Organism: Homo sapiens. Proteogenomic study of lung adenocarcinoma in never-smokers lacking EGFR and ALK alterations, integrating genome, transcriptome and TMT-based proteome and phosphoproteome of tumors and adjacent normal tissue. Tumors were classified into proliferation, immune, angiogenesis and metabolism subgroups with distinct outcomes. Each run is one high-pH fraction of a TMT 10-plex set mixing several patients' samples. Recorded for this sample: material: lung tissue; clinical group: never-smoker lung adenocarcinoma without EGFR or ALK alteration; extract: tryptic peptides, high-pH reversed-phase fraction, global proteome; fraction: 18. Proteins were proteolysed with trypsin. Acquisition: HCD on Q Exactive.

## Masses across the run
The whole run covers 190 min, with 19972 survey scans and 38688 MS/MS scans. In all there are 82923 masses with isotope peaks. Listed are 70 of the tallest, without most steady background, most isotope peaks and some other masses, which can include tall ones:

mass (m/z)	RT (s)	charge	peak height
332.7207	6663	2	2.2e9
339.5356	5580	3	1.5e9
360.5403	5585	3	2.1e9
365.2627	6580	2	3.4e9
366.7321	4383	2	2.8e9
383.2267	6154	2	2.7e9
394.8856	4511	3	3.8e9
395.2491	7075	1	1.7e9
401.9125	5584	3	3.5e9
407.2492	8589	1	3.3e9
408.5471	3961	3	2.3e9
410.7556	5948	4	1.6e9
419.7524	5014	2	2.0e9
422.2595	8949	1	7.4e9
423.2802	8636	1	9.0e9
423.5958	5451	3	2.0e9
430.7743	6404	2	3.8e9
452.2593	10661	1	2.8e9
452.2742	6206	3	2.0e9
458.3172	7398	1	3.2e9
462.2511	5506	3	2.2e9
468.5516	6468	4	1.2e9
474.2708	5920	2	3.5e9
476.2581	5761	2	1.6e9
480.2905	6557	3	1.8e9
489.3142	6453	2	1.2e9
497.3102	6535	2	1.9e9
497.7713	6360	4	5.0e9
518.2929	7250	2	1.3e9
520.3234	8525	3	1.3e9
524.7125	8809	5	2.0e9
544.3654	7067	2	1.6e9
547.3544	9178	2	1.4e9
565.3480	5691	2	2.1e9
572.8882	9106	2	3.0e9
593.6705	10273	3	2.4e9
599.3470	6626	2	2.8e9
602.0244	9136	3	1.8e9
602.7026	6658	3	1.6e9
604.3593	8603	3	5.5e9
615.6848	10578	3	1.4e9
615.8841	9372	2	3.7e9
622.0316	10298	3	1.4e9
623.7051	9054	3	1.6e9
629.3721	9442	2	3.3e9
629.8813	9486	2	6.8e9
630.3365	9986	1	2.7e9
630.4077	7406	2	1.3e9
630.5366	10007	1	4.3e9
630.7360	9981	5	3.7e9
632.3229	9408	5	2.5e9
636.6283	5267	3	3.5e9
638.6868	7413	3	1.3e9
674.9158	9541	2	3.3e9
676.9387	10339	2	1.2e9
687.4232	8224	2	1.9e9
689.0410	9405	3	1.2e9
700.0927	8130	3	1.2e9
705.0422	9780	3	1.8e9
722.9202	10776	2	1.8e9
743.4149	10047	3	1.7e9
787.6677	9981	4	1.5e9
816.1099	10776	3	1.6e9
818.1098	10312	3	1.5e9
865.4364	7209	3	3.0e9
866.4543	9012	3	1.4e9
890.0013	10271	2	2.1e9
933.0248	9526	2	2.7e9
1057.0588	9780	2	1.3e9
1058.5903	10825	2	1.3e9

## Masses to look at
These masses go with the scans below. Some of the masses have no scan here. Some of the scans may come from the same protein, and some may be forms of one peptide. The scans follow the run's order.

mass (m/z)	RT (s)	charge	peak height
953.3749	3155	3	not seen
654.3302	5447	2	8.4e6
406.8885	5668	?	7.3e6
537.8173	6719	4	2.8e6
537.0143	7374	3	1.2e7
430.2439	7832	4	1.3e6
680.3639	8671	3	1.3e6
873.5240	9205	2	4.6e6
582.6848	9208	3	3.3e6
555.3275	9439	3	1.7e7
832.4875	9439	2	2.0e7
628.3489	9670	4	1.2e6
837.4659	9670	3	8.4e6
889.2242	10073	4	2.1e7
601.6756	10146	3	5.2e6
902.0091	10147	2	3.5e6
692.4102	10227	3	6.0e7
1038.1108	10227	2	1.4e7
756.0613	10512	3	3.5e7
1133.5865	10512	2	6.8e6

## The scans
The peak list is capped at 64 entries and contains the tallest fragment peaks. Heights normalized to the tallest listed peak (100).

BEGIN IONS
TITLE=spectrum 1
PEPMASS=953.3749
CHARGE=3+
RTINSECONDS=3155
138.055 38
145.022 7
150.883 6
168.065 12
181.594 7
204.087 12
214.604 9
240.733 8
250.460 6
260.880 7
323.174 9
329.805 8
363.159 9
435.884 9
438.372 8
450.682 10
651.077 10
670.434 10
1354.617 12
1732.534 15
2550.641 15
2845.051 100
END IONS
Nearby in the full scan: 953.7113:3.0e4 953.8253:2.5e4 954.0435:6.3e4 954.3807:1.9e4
Candidate: unidentified

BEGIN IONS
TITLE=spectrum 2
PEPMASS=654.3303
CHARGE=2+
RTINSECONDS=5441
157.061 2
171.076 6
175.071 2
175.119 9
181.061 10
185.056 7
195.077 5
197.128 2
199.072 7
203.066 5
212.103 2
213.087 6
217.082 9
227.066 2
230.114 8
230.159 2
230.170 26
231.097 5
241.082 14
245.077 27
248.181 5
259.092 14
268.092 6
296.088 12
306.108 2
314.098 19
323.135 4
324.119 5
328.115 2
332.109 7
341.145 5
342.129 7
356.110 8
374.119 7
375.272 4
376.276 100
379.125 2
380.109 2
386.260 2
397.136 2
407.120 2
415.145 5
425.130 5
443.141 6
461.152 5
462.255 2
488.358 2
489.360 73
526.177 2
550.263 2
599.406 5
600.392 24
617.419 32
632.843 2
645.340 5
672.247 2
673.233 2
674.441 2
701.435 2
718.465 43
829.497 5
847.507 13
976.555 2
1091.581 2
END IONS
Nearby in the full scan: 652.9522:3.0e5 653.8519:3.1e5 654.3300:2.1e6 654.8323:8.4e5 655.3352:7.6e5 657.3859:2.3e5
Candidate: ESDEETQIK[+229.1629]
P(correct): 99%
From: Apolipoprotein B-100 (APOB, P04114)
Peak identities: 175.071 (internal SD-CO); 185.056 (internal SD-H2O); 199.072 (b2-H2O); 203.066 (internal SD); 212.103 (internal TQ-H2O); 213.087 (internal ET-H2O); 217.082 (b2); 227.066 (internal DE-H2O); 230.114 (internal TQ); 230.170 (tag ion); 231.097 (internal ET); 241.082 (internal EE-H2O); 245.077 (internal DE); 259.092 (internal EE); 314.098 (b3-H2O); 332.109 (b3); 356.110 (internal DEE-H2O); 374.119 (internal DEE); 376.276 (y1); 443.141 (b4-H2O); 461.152 (b4); 489.360 (y2); 599.406 (y3-H2O); 600.392 (y3-NH3); 617.419 (y3); 673.233 (b6-H2O); 701.435 (y4-NH3); 718.465 (y4); 829.497 (y5-H2O); 847.507 (y5); 976.555 (y6); 1091.581 (y7)

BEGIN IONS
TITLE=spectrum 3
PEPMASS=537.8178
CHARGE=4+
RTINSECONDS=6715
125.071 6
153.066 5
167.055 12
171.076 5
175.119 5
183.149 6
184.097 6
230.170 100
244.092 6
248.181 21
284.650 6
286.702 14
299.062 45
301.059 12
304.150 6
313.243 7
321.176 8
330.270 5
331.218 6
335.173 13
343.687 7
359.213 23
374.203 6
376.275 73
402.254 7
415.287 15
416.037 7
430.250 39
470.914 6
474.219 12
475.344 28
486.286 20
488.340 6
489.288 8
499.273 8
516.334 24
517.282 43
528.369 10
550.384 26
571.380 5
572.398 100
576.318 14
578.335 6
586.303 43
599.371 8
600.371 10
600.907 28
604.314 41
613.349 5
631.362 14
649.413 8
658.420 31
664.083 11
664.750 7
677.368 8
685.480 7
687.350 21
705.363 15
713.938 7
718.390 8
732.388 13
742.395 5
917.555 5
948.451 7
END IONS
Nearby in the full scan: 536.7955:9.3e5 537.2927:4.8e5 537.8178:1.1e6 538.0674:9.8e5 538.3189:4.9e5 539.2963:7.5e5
Candidate: [+229.1629]-EASSTQDTGK[+229.1629]LPVK[+229.1629]
P(correct): 99%
From: Tyrosine-protein kinase CSK (CSK, P41240)
Peak identities: 230.170 (tag ion); 244.092 (internal QD); 286.702 (y3++); 331.218 (a1); 359.213 (b1); 376.275 (y1); 402.254 (a2); 415.287 (internal GK[+229.1629]); 430.250 (b2); 475.344 (y2); 489.288 (a3); 499.273 (b3-H2O); 516.334 (internal TGK[+229.1629]); 517.282 (b3); 528.369 (internal GK[+229.1629]L); 550.384 (y6++); 572.398 (y3); 576.318 (a4); 586.303 (b4-H2O); 600.907 (y7++); 604.314 (b4); 631.362 (internal DTGK[+229.1629]); 649.413 (y8-H2O++); 658.420 (y8++); 677.368 (a5); 685.480 (y4); 687.350 (b5-H2O); 705.363 (b5); 713.938 (y9-NH3++); 732.388 (b10++); 948.451 (b7)

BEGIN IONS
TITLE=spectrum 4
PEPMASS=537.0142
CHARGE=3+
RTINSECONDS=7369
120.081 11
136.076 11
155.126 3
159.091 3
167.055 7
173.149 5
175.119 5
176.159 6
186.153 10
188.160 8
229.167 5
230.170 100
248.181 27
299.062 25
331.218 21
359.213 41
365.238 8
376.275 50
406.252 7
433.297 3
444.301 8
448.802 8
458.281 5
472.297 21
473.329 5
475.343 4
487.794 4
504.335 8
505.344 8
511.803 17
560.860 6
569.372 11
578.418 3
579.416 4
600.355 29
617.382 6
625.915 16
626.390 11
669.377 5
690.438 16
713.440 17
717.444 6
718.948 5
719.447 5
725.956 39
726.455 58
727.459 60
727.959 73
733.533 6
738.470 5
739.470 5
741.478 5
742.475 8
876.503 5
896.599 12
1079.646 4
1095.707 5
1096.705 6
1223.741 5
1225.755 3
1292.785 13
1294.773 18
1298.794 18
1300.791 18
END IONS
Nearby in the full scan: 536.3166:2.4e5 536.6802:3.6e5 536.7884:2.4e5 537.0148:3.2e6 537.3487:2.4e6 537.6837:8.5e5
Candidate: [+229.1629]-EIQIYK[+229.1629]K[+229.1629]
P(correct): 99%
From: Apolipoprotein B-100 (APOB, P04114)
Peak identities: 136.076 (Imm-Y); 230.170 (tag ion); 331.218 (a1); 359.213 (b1); 376.275 (y1); 444.301 (a2); 448.802 (y3++); 472.297 (b2); 505.344 (y4++); 560.860 (y5-NH3++); 569.372 (y5++); 600.355 (b3); 617.382 (b6++); 625.915 (y6++); 713.440 (b4); 733.533 (y2); 876.503 (b5); 896.599 (y3)

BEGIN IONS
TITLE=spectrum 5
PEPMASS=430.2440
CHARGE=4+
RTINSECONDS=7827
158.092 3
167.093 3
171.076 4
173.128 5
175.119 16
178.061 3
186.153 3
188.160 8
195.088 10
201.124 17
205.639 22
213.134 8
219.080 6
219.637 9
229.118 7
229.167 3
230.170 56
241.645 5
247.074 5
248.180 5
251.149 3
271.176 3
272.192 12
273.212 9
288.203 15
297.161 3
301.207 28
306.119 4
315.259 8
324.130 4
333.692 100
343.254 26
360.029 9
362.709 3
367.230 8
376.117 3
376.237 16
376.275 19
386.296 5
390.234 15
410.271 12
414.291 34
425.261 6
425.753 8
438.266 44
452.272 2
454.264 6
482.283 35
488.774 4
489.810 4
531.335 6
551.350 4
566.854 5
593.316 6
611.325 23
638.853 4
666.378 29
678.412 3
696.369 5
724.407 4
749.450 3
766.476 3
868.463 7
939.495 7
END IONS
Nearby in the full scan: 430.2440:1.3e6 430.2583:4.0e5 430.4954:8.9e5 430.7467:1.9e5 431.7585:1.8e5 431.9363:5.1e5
Candidate: [+229.1629]-AHLDIAGSLEGHLR
P(correct): 99%
From: Apolipoprotein B-100 (APOB, P04114)
Peak identities: 158.092 (y1-NH3); 167.093 (internal GH-CO); 173.128 (internal SL-CO); 175.119 (y1); 195.088 (internal GH); 201.124 (internal SL); 213.134 (y3++); 219.637 (b2++); 229.118 (internal LD); 230.170 (tag ion); 241.645 (y4++); 251.149 (internal HL); 271.176 (y2-NH3); 273.212 (a1); 288.203 (y2); 297.161 (y5-H2O++); 301.207 (b1); 306.119 (internal EGH-H2O); 324.130 (internal EGH); 333.692 (b4++); 362.709 (y6++); 390.234 (b5++); 410.271 (a2); 425.261 (y3); 425.753 (b6++); 438.266 (b2); 454.264 (b7++); 482.283 (y4); 488.774 (b8-H2O++); 551.350 (b3); 593.316 (y5-H2O); 611.325 (y5); 666.378 (b4); 724.407 (y6); 868.463 (y8); 939.495 (y9)

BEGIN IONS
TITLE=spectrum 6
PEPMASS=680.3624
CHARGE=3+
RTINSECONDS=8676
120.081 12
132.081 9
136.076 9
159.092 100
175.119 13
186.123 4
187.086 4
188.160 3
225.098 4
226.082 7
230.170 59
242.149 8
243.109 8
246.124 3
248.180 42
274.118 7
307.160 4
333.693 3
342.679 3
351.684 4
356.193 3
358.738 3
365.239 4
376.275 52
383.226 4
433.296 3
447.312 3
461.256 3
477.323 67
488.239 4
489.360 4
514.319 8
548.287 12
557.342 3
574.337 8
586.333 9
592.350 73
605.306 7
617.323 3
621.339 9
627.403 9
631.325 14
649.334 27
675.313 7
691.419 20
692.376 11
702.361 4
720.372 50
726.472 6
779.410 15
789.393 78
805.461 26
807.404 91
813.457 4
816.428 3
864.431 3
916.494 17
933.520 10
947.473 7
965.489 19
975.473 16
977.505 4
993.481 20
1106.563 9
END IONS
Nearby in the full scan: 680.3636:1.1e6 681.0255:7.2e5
Candidate: [+229.1629]-SGSSTASWIQNVDTK[+229.1629]
P(correct): 99%
From: Apolipoprotein B-100 (APOB, P04114)
Peak identities: 159.092 (Imm-W); 230.170 (tag ion); 242.149 (internal IQ); 243.109 (internal QN); 246.124 (internal SW-CO); 274.118 (internal SW); 356.193 (internal IQN); 376.275 (y1); 461.256 (b3); 477.323 (y2); 548.287 (b4); 574.337 (y3-H2O); 592.350 (y3); 621.339 (a5); 631.325 (b5-H2O); 649.334 (b5); 691.419 (y4); 692.376 (a6); 702.361 (b6-H2O); 720.372 (b6); 779.410 (a7); 789.393 (b7-H2O); 805.461 (y5); 807.404 (b7); 916.494 (y6-NH3); 933.520 (y6); 965.489 (a8); 975.473 (b8-H2O); 993.481 (b8); 1106.563 (b9)

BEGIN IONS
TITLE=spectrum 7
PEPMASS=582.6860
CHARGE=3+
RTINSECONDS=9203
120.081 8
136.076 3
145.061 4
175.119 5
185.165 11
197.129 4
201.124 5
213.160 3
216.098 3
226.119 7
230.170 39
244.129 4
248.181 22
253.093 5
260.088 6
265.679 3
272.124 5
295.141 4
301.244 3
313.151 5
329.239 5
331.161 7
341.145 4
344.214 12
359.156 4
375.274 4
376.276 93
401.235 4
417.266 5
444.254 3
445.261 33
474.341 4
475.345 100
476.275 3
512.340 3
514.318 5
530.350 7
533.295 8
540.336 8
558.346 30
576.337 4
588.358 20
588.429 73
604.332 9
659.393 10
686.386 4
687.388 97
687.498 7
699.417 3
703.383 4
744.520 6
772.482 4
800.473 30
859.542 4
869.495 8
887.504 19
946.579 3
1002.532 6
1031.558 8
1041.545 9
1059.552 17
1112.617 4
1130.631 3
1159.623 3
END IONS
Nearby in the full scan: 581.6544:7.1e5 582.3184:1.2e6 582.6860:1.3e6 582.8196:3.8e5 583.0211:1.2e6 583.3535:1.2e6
Candidate: [+229.1629]-NTLELSN[+0.9840]GVIVK[+229.1629]
P(correct): 99%
From: Apolipoprotein B-100 (APOB, P04114)
Peak identities: 185.165 (internal VI-CO); 201.124 (internal LS); 213.160 (internal VI); 230.170 (tag ion); 260.088 (internal SN[+0.9840]G); 272.124 (internal N[+0.9840]GV); 344.214 (b1); 359.156 (internal SN[+0.9840]GV); 376.276 (y1); 417.266 (a2); 445.261 (b2); 475.345 (y2); 530.350 (a3); 540.336 (b3-H2O); 558.346 (b3); 588.429 (y3); 659.393 (a4); 687.388 (b4); 687.498 (y4); 744.520 (y5); 772.482 (a5); 800.473 (b5); 859.542 (y6); 869.495 (b6-H2O); 887.504 (b6); 946.579 (y7); 1002.532 (b7); 1031.558 (a8); 1041.545 (b8-H2O); 1059.552 (b8)

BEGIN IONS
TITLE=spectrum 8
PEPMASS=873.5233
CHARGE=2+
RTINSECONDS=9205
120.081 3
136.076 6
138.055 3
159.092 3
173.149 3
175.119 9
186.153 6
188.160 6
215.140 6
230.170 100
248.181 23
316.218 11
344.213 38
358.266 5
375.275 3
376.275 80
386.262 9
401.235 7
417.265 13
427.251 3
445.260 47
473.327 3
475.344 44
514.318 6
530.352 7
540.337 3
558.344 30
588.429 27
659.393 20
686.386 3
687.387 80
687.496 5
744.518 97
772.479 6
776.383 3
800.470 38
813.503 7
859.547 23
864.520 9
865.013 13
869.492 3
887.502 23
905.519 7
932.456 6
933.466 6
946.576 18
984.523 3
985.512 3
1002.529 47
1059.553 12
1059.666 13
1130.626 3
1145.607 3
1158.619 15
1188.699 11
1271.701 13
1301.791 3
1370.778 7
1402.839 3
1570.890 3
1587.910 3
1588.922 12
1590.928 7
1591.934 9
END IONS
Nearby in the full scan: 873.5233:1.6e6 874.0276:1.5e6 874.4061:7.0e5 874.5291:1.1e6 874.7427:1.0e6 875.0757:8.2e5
Same neutral mass as scan 7, at another charge and at about the same time. Recurring here: that scan's b8, y1, y2, y3, y4, y5, y6 and y7.
Candidate: [+229.1629]-NTLELSN[+0.9840]GVIVK[+229.1629]
P(correct): 99%
From: Apolipoprotein B-100 (APOB, P04114)
Peak identities: 215.140 (internal TL); 230.170 (tag ion); 316.218 (a1); 344.213 (b1); 358.266 (y1-H2O); 376.275 (y1); 417.265 (a2); 427.251 (b2-H2O); 445.260 (b2); 475.344 (y2); 530.352 (a3); 540.337 (b3-H2O); 558.344 (b3); 588.429 (y3); 659.393 (a4); 687.387 (b4); 687.496 (y4); 744.518 (y5); 772.479 (a5); 800.470 (b5); 859.547 (y6); 864.520 (p-H2O++); 865.013 (p-NH3++); 869.492 (b6-H2O); 887.502 (b6); 946.576 (y7); 984.523 (b7-H2O); 985.512 (b7-NH3); 1002.529 (b7); 1059.553 (b8); 1059.666 (y8); 1130.626 (a9); 1158.619 (b9); 1188.699 (y9); 1271.701 (b10); 1301.791 (y10); 1370.778 (b11); 1402.839 (y11)

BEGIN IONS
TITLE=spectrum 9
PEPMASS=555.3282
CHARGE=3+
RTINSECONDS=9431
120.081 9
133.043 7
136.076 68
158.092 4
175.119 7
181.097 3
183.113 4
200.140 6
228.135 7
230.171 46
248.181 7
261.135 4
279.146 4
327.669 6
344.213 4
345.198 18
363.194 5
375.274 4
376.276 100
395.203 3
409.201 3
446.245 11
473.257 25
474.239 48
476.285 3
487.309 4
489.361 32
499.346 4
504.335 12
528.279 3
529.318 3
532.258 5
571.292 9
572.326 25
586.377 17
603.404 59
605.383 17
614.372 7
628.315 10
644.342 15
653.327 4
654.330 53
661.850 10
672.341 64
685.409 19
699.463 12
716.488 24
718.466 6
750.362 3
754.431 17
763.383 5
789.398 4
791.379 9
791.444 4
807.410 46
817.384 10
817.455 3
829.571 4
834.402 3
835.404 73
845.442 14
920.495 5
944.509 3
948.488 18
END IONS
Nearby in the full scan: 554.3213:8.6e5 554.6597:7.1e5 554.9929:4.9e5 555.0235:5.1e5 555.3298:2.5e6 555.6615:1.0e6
Candidate: [+229.1629]-DEPTYILNIK[+229.1629]
P(correct): 99%
From: Apolipoprotein B-100 (APOB, P04114)
Peak identities: 136.076 (Imm-Y); 200.140 (internal LN-CO); 228.135 (internal LN); 230.171 (tag ion); 345.198 (b1); 376.276 (y1); 446.245 (a2); 474.239 (b2); 489.361 (y2); 571.292 (b3); 586.377 (y3-NH3); 603.404 (y3); 644.342 (a4); 654.330 (b4-H2O); 672.341 (b4); 699.463 (y4-NH3); 716.488 (y4); 807.410 (a5); 829.571 (y5); 835.404 (b5); 920.495 (a6); 948.488 (b6)

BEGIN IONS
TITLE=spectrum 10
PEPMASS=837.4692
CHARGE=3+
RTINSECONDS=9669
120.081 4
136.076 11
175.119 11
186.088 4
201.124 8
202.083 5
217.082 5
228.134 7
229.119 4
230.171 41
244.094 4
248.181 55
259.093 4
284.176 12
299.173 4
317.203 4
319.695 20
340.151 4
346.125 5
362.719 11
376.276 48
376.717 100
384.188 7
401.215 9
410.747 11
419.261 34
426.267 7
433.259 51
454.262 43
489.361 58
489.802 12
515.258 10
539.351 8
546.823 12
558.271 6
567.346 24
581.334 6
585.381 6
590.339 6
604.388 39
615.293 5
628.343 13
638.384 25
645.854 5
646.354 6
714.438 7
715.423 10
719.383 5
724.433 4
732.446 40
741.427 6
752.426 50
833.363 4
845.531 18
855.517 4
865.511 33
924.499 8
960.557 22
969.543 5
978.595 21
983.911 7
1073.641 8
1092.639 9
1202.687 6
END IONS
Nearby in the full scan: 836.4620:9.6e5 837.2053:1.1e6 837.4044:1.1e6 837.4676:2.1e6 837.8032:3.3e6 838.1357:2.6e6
Candidate: [+229.1629]-SHIANILNSEELDIQDLK[+229.1629]
P(correct): 99%
From: Apolipoprotein B-100 (APOB, P04114)
Peak identities: 186.088 (internal AN); 201.124 (internal LD-CO); 202.083 (internal NS); 217.082 (internal SE); 228.134 (internal NI); 229.119 (internal LD); 230.171 (tag ion); 244.094 (internal QD); 259.093 (internal EE); 284.176 (b3++); 299.173 (internal IAN); 317.203 (b1); 319.695 (b4++); 346.125 (internal SEE); 376.276 (y1); 376.717 (b5++); 426.267 (a2); 433.259 (b6++); 454.262 (b2); 489.361 (y2); 489.802 (b7++); 539.351 (a3); 546.823 (b8++); 567.346 (b3); 581.334 (b9-H2O++); 590.339 (b9++); 604.388 (y3); 638.384 (b4); 645.854 (b10-H2O++); 646.354 (b10-H2O++ iso1); 714.438 (y4-H2O); 715.423 (y4-NH3); 719.383 (b11++); 724.433 (a5); 732.446 (y4); 752.426 (b5); 845.531 (y5); 865.511 (b6); 960.557 (y6); 978.595 (b7); 1073.641 (y7); 1092.639 (b8); 1202.687 (y8)

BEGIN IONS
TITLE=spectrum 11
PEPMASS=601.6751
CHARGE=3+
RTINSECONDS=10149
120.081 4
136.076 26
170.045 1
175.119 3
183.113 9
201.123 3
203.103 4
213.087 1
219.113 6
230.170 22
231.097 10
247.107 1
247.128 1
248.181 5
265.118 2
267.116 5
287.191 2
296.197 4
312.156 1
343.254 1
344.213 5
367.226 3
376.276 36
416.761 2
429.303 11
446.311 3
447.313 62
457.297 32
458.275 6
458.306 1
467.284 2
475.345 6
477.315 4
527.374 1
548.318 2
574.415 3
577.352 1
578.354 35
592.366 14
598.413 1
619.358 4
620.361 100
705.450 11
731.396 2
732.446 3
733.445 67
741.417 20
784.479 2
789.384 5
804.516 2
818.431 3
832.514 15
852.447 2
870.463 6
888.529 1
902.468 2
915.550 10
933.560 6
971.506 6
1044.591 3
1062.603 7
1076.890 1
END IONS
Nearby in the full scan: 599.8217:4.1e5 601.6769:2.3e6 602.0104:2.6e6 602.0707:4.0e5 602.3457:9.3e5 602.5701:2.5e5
Candidate: [+229.1629]-GGLYIVTEYMAK[+229.1629]
P(correct): 99%
From: Tyrosine-protein kinase CSK (CSK, P41240)
Peak identities: 136.076 (Imm-Y); 183.113 (internal VT-H2O); 201.123 (internal VT); 203.103 (internal TE-CO); 213.087 (internal TE-H2O); 230.170 (tag ion); 231.097 (internal TE); 287.191 (b1); 344.213 (b2); 376.276 (y1); 429.303 (a3); 447.313 (y2); 457.297 (b3); 578.354 (y3); 592.366 (a4); 620.361 (b4); 705.450 (a5); 733.445 (b5); 741.417 (y4); 804.516 (a6); 832.514 (b6); 852.447 (y5-H2O); 870.463 (y5); 915.550 (b7-H2O); 933.560 (b7); 971.506 (y6); 1044.591 (b8-H2O); 1062.603 (b8)

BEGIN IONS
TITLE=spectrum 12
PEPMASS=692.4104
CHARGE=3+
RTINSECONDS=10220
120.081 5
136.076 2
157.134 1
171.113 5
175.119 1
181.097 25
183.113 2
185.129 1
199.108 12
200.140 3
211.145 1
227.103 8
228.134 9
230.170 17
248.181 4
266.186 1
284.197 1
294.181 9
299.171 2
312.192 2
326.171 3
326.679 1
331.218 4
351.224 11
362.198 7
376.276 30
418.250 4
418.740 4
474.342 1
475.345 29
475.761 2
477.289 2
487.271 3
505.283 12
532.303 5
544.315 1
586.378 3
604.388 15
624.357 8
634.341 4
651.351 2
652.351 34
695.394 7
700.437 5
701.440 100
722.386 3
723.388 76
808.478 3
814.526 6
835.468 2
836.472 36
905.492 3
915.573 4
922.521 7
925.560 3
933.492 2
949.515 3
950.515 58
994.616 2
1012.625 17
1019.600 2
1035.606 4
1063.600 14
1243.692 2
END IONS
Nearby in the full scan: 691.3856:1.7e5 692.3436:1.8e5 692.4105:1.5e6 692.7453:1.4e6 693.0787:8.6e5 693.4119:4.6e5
Candidate: [+229.1629]-TSSFALNLPTLPEVK[+229.1629]
P(correct): 99%
From: Apolipoprotein B-100 (APOB, P04114)
Peak identities: 120.081 (Imm-F); 157.134 (internal AL-CO); 171.113 (internal PT-CO); 181.097 (internal PT-H2O); 185.129 (internal AL); 199.108 (internal PT); 200.140 (internal LN-CO); 211.145 (internal LP); 227.103 (internal PE); 228.134 (internal LN); 230.170 (tag ion); 294.181 (y3-NH3++); 299.171 (internal ALN); 312.192 (internal LPT); 326.171 (internal PEV); 331.218 (b1); 351.224 (y4++); 376.276 (y1); 418.250 (b2); 475.345 (y2); 477.289 (a3); 487.271 (b3-H2O); 505.283 (b3); 586.378 (y3-H2O); 604.388 (y3); 624.357 (a4); 634.341 (b4-H2O); 652.351 (b4); 695.394 (a5); 701.440 (y4); 723.388 (b5); 808.478 (a6); 814.526 (y5); 836.472 (b6); 915.573 (y6); 922.521 (a7); 933.492 (b7-NH3); 950.515 (b7); 994.616 (y7-H2O); 1012.625 (y7); 1035.606 (a8); 1063.600 (b8); 1243.692 (b10-H2O)

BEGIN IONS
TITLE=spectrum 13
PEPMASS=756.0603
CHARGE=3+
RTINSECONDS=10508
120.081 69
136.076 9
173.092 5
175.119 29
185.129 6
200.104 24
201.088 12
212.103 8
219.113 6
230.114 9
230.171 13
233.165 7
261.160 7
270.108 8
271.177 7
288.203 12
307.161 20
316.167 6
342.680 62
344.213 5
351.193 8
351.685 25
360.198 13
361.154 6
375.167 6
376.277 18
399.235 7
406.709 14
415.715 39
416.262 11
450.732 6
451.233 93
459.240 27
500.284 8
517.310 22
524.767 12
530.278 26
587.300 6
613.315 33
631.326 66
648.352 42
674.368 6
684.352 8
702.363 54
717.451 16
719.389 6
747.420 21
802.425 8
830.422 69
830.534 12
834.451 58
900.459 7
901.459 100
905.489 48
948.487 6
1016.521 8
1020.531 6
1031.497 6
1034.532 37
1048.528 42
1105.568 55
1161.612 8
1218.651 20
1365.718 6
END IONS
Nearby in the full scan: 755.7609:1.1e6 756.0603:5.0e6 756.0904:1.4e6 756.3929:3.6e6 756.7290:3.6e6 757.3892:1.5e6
Candidate: [+229.1629]-NDATAQAFLAEASVMTQLR
P(correct): 99%
From: Tyrosine-protein kinase CSK (CSK, P41240)
Peak identities: 120.081 (Imm-F); 173.092 (internal AT); 175.119 (y1); 185.129 (internal LA); 200.104 (internal AQ); 201.088 (internal AE); 212.103 (internal TQ-H2O); 219.113 (internal AF); 230.114 (internal TQ); 230.171 (tag ion); 233.165 (internal FL-CO); 261.160 (internal FL); 271.177 (y2-NH3); 288.203 (y2); 316.167 (y5-NH3++); 344.213 (b1); 361.154 (internal MTQ); 399.235 (y3-NH3); 416.262 (y3); 459.240 (b2); 500.284 (y4-NH3); 517.310 (y4); 530.278 (b3); 613.315 (b4-H2O); 631.326 (b4); 648.352 (y5); 674.368 (a5); 684.352 (b5-H2O); 702.363 (b5); 747.420 (y6); 802.425 (a6); 830.422 (b6); 834.451 (y7); 901.459 (b7); 905.489 (y8); 1016.521 (y9-H2O); 1020.531 (a8); 1031.497 (b8-NH3); 1034.532 (y9); 1048.528 (b8); 1105.568 (y10); 1161.612 (b9); 1218.651 (y11); 1365.718 (y12)

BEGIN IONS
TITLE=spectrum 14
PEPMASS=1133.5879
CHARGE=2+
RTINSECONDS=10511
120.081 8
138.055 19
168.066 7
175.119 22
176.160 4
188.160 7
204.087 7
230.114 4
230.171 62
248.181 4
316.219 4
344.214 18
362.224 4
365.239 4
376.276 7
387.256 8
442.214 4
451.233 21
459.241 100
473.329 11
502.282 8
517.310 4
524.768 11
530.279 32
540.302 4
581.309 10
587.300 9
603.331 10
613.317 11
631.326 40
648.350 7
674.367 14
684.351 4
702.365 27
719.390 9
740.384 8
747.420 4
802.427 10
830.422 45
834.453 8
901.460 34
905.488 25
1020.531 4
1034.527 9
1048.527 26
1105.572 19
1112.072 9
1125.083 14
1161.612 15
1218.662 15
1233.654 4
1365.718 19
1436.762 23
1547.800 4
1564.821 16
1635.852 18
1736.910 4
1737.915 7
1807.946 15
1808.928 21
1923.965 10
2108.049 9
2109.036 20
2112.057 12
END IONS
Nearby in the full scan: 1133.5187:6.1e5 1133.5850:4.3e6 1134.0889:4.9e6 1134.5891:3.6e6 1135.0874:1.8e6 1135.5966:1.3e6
Same neutral mass as scan 13, at another charge and at about the same time. Recurring here: that scan's y5, y6, y7, y8, y9, y10, y11 and y12.
Candidate: [+229.1629]-NDATAQAFLAEASVMTQLR
P(correct): 99%
From: Tyrosine-protein kinase CSK (CSK, P41240)
Peak identities: 120.081 (Imm-F); 175.119 (y1); 230.114 (internal TQ); 230.171 (tag ion); 316.219 (a1); 344.214 (b1); 442.214 (b2-NH3); 459.241 (b2); 502.282 (a3); 517.310 (y4); 530.279 (b3); 603.331 (a4); 613.317 (b4-H2O); 631.326 (b4); 648.350 (y5); 674.367 (a5); 684.351 (b5-H2O); 702.365 (b5); 747.420 (y6); 802.427 (a6); 830.422 (b6); 834.453 (y7); 901.460 (b7); 905.488 (y8); 1020.531 (a8); 1034.527 (y9); 1048.527 (b8); 1105.572 (y10); 1125.083 (p-NH3++); 1161.612 (b9); 1218.662 (y11); 1365.718 (y12); 1436.762 (y13); 1547.800 (y14-NH3); 1564.821 (y14); 1635.852 (y15); 1736.910 (y16); 1737.915 (y16 iso1); 1807.946 (y17)

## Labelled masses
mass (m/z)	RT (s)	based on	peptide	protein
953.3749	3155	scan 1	not assigned	-
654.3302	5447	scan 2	ESDEETQIK[+229.1629]	APOB
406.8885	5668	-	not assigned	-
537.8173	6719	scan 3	[+229.1629]-EASSTQDTGK[+229.1629]LPVK[+229.1629]	CSK
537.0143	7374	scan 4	[+229.1629]-EIQIYK[+229.1629]K[+229.1629]	APOB
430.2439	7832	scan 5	[+229.1629]-AHLDIAGSLEGHLR	APOB
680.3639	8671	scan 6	[+229.1629]-SGSSTASWIQNVDTK[+229.1629]	APOB
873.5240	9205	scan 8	[+229.1629]-NTLELSN[+0.9840]GVIVK[+229.1629]	APOB
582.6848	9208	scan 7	[+229.1629]-NTLELSN[+0.9840]GVIVK[+229.1629]	APOB
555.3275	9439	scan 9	[+229.1629]-DEPTYILNIK[+229.1629]	APOB
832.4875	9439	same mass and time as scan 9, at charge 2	[+229.1629]-DEPTYILNIK[+229.1629]	APOB
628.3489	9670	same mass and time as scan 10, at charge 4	[+229.1629]-SHIANILNSEELDIQDLK[+229.1629]	APOB
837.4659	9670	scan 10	[+229.1629]-SHIANILNSEELDIQDLK[+229.1629]	APOB
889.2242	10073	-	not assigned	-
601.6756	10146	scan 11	[+229.1629]-GGLYIVTEYMAK[+229.1629]	CSK
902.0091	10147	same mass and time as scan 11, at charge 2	[+229.1629]-GGLYIVTEYMAK[+229.1629]	CSK
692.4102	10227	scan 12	[+229.1629]-TSSFALNLPTLPEVK[+229.1629]	APOB
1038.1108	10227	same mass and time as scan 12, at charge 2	[+229.1629]-TSSFALNLPTLPEVK[+229.1629]	APOB
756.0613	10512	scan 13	[+229.1629]-NDATAQAFLAEASVMTQLR	CSK
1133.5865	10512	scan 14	[+229.1629]-NDATAQAFLAEASVMTQLR	CSK

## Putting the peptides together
- Scans 2, 4, 5, 6, 7, 8, 9, 10 and 12: 8 peptides of Apolipoprotein B-100 (APOB, P04114). These scans cover residues 148-157, 595-612, 2241-2255, 2865-2876, 3657-3670, 3767-3773, 3776-3790 and 4047-4055 of its 4563 residues.
- Scans 3, 11, 13 and 14: 3 peptides of Tyrosine-protein kinase CSK (CSK, P41240). These scans cover residues 226-244, 260-271 and 338-351 of its 450 residues.